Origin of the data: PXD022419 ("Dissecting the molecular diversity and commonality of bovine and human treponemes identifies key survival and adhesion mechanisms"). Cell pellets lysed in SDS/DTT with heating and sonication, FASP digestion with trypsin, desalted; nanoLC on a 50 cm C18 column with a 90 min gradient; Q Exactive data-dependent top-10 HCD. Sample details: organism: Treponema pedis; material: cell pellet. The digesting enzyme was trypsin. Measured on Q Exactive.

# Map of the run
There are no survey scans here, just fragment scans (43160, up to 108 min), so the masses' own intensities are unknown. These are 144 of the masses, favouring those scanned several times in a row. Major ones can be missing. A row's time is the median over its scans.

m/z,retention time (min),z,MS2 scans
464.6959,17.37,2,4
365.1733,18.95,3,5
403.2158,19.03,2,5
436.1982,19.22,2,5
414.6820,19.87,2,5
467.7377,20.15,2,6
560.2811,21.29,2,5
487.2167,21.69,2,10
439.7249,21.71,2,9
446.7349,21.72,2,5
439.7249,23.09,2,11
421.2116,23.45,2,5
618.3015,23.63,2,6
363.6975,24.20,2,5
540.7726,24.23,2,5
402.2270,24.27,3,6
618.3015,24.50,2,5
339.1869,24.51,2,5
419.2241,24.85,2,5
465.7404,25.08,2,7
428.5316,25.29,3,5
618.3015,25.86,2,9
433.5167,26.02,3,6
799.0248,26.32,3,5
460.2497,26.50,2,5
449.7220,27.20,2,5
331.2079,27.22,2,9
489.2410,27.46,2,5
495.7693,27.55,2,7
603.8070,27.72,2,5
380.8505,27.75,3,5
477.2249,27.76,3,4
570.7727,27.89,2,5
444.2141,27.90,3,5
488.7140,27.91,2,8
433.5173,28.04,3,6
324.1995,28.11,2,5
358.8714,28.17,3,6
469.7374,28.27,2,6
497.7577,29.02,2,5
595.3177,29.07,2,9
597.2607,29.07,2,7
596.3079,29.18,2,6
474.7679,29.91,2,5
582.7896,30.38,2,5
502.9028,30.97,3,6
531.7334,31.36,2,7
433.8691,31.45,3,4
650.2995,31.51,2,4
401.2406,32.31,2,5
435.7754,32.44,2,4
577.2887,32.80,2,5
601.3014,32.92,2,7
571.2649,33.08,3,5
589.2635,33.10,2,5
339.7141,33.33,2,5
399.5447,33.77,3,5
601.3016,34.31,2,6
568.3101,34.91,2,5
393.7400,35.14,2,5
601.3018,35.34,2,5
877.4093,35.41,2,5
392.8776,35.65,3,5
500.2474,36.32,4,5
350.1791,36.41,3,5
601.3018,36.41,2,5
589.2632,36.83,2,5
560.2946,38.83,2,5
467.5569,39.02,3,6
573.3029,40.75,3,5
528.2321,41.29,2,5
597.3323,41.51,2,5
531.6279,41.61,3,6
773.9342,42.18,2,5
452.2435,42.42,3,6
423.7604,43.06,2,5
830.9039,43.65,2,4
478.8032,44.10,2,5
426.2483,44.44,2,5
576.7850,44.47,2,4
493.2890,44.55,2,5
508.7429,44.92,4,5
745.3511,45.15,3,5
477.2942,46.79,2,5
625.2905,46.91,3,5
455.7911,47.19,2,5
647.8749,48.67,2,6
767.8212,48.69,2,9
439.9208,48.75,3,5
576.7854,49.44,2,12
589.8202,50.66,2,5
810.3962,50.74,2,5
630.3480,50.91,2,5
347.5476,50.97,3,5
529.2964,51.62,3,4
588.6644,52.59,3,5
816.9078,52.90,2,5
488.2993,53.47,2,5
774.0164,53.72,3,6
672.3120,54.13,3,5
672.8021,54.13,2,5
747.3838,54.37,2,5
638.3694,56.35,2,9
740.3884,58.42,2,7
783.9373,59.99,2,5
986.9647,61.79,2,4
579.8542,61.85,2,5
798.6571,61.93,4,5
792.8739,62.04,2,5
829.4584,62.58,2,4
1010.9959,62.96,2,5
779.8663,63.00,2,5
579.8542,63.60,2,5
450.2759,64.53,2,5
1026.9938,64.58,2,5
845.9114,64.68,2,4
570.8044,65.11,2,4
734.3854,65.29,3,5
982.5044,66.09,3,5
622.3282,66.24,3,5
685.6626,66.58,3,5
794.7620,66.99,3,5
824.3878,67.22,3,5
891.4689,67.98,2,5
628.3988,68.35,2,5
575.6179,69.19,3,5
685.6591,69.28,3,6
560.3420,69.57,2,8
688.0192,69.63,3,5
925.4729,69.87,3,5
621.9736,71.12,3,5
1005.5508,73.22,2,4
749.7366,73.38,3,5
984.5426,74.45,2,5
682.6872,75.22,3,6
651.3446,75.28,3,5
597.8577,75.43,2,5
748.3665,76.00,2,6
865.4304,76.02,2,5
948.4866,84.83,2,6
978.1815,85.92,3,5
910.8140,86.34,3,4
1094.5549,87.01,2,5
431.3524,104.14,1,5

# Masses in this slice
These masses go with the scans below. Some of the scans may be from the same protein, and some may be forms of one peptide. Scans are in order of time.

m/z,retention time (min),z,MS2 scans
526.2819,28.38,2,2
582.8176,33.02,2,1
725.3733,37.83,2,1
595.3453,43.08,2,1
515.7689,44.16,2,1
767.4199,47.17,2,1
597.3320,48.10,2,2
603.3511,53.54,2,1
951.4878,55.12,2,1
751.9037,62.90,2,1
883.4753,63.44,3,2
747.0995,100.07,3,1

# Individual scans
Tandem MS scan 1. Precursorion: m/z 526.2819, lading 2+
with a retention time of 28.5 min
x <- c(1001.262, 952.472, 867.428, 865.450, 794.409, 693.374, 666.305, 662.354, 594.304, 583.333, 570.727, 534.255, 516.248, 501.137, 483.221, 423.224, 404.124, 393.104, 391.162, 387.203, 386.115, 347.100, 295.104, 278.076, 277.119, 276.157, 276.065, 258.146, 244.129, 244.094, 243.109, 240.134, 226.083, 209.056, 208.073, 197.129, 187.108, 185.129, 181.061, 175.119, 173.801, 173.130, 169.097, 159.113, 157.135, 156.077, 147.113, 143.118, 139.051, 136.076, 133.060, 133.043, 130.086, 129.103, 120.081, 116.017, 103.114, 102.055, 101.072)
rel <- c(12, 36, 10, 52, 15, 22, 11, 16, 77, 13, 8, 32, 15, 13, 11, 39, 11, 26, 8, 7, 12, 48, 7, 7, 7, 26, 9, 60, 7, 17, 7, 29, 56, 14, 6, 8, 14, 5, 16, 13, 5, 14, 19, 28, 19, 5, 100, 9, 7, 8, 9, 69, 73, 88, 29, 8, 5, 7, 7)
Peaks accounted for:
- y1, 175.119
- y5, 594.304
- y6, 693.374
- y7, 794.409
- y8, 865.450
- y9, 952.472
- b2, 187.108
- b3, 258.146
- b2-18, 169.097
- b3-18, 240.134
- a2, 159.113
- F immonium, 120.081
Candidates:
1. VSATVGNTFR, probability 99%
Source protein: Large ribosomal subunit protein bL21 (rplU, S6A2S2, Treponema pedis)

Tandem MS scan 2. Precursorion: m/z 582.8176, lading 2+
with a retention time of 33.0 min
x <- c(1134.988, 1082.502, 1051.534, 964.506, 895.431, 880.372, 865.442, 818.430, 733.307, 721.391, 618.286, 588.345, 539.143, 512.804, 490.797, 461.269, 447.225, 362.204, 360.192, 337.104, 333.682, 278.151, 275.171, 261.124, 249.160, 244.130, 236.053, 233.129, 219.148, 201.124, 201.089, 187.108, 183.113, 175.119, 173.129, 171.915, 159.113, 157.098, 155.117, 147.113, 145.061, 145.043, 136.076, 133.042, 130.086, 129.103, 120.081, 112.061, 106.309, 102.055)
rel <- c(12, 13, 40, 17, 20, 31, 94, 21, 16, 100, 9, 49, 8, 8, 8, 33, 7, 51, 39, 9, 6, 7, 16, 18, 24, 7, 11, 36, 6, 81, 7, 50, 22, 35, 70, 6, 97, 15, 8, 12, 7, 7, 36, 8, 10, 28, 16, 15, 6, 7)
Peaks accounted for:
- y1, 147.113
- y3, 275.171
- y4, 362.204
- y5, 461.269
- y7, 721.391
- y9, 865.442
- y10, 964.506
- y11, 1051.534
- b2, 201.124
- y1-18, 129.103
- y1-17, 130.086
- b2-18, 183.113
- a2, 173.129
- internal GS, 145.061
- internal VG, 157.098
- internal SV-28, 159.113
- internal SV, 187.108
- internal PY-28, 233.129
- internal SVG, 244.130
- internal PY, 261.124
- internal PYV, 360.192
- internal SPYV, 447.225
- Y immonium, 136.076
Candidates:
1. ISVGSPYVSGAK, probability 99%
Source protein: Large ribosomal subunit protein bL21 (rplU, S6A2S2, Treponema pedis)

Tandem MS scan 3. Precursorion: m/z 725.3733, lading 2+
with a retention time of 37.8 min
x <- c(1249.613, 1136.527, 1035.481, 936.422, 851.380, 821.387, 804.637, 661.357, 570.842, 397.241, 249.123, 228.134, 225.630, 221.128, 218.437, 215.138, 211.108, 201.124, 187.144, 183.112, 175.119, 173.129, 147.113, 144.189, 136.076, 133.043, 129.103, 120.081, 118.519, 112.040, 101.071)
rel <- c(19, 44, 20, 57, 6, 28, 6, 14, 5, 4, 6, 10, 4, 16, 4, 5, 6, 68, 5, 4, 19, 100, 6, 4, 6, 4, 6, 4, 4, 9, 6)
Peaks accounted for:
- y1, 175.119
- y6, 661.357
- y7, 821.387
- y8, 936.422
- y9, 1035.481
- y10, 1136.527
- y11, 1249.613
- b2, 201.124
- b2-18, 183.112
- b4-18, 397.241
- a2, 173.129
- internal LT-28, 187.144
- internal LT, 215.138
- Q immonium, 101.071
- C(cam) immonium, 133.043
Candidates:
1. TVLTVDC[Carbamidomethyl]GTQSLR, probability 99%
Source protein: a variant or close relative of Carbohydrate kinase (HMPREF9195_01990, A0AA87NNJ4, Treponema medium)

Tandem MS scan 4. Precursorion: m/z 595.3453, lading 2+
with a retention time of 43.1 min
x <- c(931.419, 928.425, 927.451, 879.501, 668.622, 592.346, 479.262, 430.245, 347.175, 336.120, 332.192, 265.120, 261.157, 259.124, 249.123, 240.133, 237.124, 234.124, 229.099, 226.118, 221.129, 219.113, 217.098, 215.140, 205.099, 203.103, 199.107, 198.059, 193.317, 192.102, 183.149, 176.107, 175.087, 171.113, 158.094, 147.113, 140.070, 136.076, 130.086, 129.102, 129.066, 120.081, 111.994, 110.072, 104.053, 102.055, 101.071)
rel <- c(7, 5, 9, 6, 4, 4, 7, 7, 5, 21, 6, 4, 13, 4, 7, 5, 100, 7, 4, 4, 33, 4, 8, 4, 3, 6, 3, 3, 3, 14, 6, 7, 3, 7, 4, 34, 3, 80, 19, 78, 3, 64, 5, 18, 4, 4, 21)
Peaks accounted for: nothing assigned
Candidates: unassigned

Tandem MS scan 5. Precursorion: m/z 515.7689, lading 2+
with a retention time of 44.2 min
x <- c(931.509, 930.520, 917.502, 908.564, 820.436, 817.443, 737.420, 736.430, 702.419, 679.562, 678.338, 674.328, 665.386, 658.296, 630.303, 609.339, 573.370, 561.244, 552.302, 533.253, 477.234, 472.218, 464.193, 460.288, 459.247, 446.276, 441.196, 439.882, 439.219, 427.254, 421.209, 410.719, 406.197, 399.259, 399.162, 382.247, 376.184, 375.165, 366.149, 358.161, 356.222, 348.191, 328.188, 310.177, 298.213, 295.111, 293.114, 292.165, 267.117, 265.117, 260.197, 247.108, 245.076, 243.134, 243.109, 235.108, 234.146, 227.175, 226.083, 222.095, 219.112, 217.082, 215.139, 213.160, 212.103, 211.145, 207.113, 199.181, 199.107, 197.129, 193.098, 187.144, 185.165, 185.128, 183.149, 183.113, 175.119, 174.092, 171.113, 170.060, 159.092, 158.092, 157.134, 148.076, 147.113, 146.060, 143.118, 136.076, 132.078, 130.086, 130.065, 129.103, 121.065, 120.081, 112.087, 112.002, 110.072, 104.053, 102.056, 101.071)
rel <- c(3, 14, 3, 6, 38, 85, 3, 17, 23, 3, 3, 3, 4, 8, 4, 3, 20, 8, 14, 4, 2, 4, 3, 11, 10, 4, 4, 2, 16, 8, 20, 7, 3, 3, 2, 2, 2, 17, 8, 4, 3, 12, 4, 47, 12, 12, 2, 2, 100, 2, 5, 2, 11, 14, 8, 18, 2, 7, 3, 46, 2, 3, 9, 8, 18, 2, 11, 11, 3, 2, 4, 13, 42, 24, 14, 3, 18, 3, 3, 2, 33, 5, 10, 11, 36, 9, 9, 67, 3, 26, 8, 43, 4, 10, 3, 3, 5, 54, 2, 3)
Peaks accounted for:
- y1, 147.113
- y2, 310.177
- y3, 439.219
- y4, 552.302
- y5, 665.386
- y6, 736.430
- b2, 295.111
- b3, 366.149
- y1-18, 129.103
- y1-17, 130.086
- y2-18, 292.165
- y3-18, 421.209
- a2, 267.117
- internal ALI, 298.213
- internal YAL, 348.191
- internal IEY, 406.197
- internal ALIE, 427.254
- E immonium, 102.056
- M immonium, 104.053
- Y immonium, 136.076
Candidates:
1. MYALIEYK, probability 99%
Source protein: Large ribosomal subunit protein bL21 (rplU, S6A2S2, Treponema pedis)

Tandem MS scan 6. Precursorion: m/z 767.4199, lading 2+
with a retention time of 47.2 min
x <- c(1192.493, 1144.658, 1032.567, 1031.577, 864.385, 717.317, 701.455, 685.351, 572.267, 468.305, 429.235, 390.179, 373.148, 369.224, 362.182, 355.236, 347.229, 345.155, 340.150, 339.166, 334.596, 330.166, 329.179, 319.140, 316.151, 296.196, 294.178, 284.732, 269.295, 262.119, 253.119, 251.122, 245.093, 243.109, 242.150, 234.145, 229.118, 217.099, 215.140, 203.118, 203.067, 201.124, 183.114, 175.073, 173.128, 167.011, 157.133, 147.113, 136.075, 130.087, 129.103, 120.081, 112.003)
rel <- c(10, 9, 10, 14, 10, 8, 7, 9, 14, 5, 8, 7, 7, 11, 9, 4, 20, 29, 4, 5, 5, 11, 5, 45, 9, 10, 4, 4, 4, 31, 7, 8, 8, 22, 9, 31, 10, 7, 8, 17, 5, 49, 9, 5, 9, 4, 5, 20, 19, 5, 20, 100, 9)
Peaks accounted for:
- y1, 147.113
- y2, 234.145
- y3, 347.229
- y7, 701.455
- y10, 1031.577
- y11, 1144.658
- b2, 262.119
- b3, 319.140
- b4, 390.179
- y1-18, 129.103
- y1-17, 130.087
- b2-17, 245.093
- b4-17, 373.148
- a4, 362.182
- internal IS-28, 173.128
- internal DS-28, 175.073
- internal IS-18, 183.114
- internal IS, 201.124
- internal DS, 203.067
- internal ID, 229.118
- internal GAI, 242.150
- internal NGA, 243.109
- internal IDS, 316.151
- internal GALI, 355.236
- F immonium, 120.081
Candidates:
1. FNGAIDSQGALIISK, probability 99%
Source protein: Polymer-forming cytoskeletal protein (TPE_1426, S6A3X0, Treponema pedis)

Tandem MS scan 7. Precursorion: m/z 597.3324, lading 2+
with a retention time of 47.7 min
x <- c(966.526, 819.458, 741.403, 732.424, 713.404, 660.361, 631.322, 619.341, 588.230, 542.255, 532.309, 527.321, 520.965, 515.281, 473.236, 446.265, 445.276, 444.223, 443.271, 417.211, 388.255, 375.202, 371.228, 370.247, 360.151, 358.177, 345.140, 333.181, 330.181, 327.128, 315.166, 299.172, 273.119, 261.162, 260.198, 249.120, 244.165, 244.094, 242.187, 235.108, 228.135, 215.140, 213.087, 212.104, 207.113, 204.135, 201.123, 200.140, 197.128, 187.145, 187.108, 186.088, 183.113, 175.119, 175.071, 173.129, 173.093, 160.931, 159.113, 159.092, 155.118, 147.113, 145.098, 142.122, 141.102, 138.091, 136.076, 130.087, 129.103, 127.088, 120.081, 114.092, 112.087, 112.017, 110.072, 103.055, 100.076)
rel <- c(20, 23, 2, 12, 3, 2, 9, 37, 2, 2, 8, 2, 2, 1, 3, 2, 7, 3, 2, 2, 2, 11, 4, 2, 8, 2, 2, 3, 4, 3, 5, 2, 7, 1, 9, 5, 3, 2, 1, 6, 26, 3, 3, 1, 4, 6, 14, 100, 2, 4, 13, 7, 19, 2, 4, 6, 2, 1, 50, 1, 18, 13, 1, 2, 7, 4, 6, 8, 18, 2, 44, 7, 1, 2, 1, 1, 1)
Peaks accounted for:
- y1, 147.113
- y2, 260.198
- y3, 388.255
- y4, 445.276
- y5, 532.309
- y6, 619.341
- y7, 732.424
- y8, 819.458
- y9, 966.526
- b2, 228.135
- b3, 375.202
- y1-18, 129.103
- y1-17, 130.087
- y2-18, 242.187
- y3-18, 370.247
- y3-17, 371.228
- y5-17, 515.281
- b3-17, 358.177
- b4-18, 444.223
- a2, 200.140
- internal SI-28, 173.129
- internal SS, 175.071
- internal SI-18, 183.113
- internal GQ, 186.088
- internal SI, 201.123
- internal FS-28, 207.113
- internal FS, 235.108
- internal LF, 261.162
- internal SGQ, 273.119
- internal GQL, 299.172
- internal SSGQ, 360.151
- F immonium, 120.081
Candidates:
1. NLFSISSGQLK, probability 99%
Source protein: Polymer-forming cytoskeletal protein (TPE_1426, S6A3X0, Treponema pedis)

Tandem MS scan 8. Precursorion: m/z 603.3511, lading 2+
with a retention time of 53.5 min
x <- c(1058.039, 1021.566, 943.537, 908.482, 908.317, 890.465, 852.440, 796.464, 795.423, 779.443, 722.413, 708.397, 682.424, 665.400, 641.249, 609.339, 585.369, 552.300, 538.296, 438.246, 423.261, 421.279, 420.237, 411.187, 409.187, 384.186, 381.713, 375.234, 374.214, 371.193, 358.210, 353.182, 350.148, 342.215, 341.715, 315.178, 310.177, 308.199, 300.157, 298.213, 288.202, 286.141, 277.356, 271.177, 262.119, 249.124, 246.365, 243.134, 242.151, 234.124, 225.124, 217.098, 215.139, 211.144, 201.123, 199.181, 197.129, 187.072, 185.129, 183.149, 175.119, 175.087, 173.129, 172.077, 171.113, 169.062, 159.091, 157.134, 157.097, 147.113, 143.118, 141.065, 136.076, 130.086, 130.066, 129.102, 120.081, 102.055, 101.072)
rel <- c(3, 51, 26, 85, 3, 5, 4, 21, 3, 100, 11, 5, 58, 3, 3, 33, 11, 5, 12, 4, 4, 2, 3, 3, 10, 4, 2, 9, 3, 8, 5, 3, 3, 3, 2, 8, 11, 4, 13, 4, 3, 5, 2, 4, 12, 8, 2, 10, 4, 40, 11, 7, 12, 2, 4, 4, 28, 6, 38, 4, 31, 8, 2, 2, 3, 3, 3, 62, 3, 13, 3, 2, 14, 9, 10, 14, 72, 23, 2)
Peaks accounted for:
- y1, 175.119
- y2, 288.202
- y3, 375.234
- y4, 538.296
- y5, 609.339
- y6, 722.413
- y7, 779.443
- y8, 908.482
- y9, 1021.566
- b2, 185.129
- b3, 298.213
- y2-17, 271.177
- y3-17, 358.210
- y7-17^2, 381.713
- y8-18, 890.465
- a2, 157.134
- internal GL-28, 143.118
- internal EG-18, 169.062
- internal GL, 171.113
- internal SL-28, 173.129
- internal EG, 187.072
- internal SL, 201.123
- internal IE-28, 215.139
- internal IE-18, 225.124
- internal GLA, 242.151
- internal IE, 243.134
- internal IEG, 300.157
- internal EGLA, 371.193
- E immonium, 102.055
- Y immonium, 136.076
Candidates:
1. AIIEGLAYSLR, probability 99%
Source protein: Carbohydrate kinase (HMPREF9195_01990, A0AA87NNJ4, Treponema medium)

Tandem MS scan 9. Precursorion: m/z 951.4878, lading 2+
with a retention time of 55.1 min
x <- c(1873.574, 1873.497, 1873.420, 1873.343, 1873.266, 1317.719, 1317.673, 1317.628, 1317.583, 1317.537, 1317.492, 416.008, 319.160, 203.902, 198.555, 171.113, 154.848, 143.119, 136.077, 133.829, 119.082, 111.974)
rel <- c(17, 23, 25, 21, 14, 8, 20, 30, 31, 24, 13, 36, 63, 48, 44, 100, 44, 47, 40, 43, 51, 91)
Peaks accounted for: nothing assigned
Candidates: unidentified

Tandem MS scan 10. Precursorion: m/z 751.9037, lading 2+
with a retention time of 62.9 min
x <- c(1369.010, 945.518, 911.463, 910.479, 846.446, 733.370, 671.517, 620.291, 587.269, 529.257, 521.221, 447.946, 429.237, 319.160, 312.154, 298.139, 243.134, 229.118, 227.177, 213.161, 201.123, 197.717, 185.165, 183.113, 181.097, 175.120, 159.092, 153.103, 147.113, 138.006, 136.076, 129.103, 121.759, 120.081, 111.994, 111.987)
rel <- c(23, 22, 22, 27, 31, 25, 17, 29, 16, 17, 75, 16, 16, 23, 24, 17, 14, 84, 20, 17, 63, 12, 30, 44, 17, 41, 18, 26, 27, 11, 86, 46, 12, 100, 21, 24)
Peaks accounted for:
- y1, 147.113
- y3, 319.160
- y5, 521.221
- y6, 620.291
- y7, 733.370
- y8, 846.446
- y9, 945.518
- b2, 229.118
- y1-18, 129.103
- a2, 201.123
- internal IDTV, 429.237
Candidates:
1. IDIDTVLLVSDGDK, probability 99%
Source protein: Large ribosomal subunit protein bL21 (rplU, S6A2S2, Treponema pedis)

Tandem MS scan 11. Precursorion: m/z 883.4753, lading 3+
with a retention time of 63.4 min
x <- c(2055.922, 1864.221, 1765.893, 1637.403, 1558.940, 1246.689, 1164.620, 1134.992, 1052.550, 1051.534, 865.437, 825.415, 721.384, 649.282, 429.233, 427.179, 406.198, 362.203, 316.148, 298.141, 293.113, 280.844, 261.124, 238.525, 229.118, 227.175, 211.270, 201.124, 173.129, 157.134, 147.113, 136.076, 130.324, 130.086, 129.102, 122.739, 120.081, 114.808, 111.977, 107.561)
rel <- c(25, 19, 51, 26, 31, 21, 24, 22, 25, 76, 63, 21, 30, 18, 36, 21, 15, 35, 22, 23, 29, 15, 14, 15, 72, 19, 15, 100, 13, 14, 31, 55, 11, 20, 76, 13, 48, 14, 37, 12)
Against scan 10, this peptide measures about 1145.61 Da heavier. Recurring here: scan 10's b2 and y1. Shifted by that mass: scan 10's y6 to 1765.893 (y18 here).
Peaks accounted for:
- y1, 147.113
- y4, 362.203
- y7, 721.384
- y9, 865.437
- y11, 1051.534
- y12, 1164.620
- y18, 1765.893
- b2, 229.118
- y1-18, 129.102
- y1-17, 130.086
- a2, 201.124
- internal LL, 227.175
- internal PY, 261.124
- internal DTV-18, 298.141
- internal DTV, 316.148
- internal IDTV, 429.233
- Y immonium, 136.076
Candidates:
1. IDIDTVLLVSDGDKISVGSPYVSGAK, probability 90%
Source protein: Large ribosomal subunit protein bL21 (rplU, S6A2S2, Treponema pedis)

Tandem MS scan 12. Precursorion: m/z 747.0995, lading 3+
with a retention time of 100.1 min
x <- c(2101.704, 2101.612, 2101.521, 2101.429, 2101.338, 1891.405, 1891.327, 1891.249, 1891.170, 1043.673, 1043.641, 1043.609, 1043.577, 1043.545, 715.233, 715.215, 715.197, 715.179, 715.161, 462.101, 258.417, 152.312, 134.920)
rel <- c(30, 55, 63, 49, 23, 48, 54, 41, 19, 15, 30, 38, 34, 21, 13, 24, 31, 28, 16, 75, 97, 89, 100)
Peaks accounted for: nothing assigned
Candidates: no peptide assigned

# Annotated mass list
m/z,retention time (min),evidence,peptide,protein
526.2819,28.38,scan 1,VSATVGNTFR,rplU
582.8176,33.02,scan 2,ISVGSPYVSGAK,rplU
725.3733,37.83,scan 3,TVLTVDC[Carbamidomethyl]GTQSLR,a variant or close relative of Carbohydrate kinase (A0AA87NNJ4)
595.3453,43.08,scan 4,unlabelled,-
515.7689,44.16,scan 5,MYALIEYK,rplU
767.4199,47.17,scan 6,FNGAIDSQGALIISK,Polymer-forming cytoskeletal protein (S6A3X0)
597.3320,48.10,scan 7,NLFSISSGQLK,Polymer-forming cytoskeletal protein (S6A3X0)
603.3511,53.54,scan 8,AIIEGLAYSLR,Carbohydrate kinase (A0AA87NNJ4)
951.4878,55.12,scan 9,unlabelled,-
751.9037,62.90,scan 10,IDIDTVLLVSDGDK,rplU
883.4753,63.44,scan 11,IDIDTVLLVSDGDKISVGSPYVSGAK,rplU
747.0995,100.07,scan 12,unlabelled,-

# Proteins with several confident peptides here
- Scans 1, 2, 5, 10 and 11: 5 peptides of Large ribosomal subunit protein bL21 (rplU, S6A2S2, Treponema pedis). These scans cover residues 1-8 and 33-68 of its 103 residues.
- Scans 3 and 8: 2 peptides of Carbohydrate kinase (HMPREF9195_01990, A0AA87NNJ4, Treponema medium) or of its close relatives.
- Scans 6 and 7: 2 peptides of Polymer-forming cytoskeletal protein (TPE_1426, S6A3X0, Treponema pedis). These scans cover residues 37-51 and 122-132 of its 138 residues.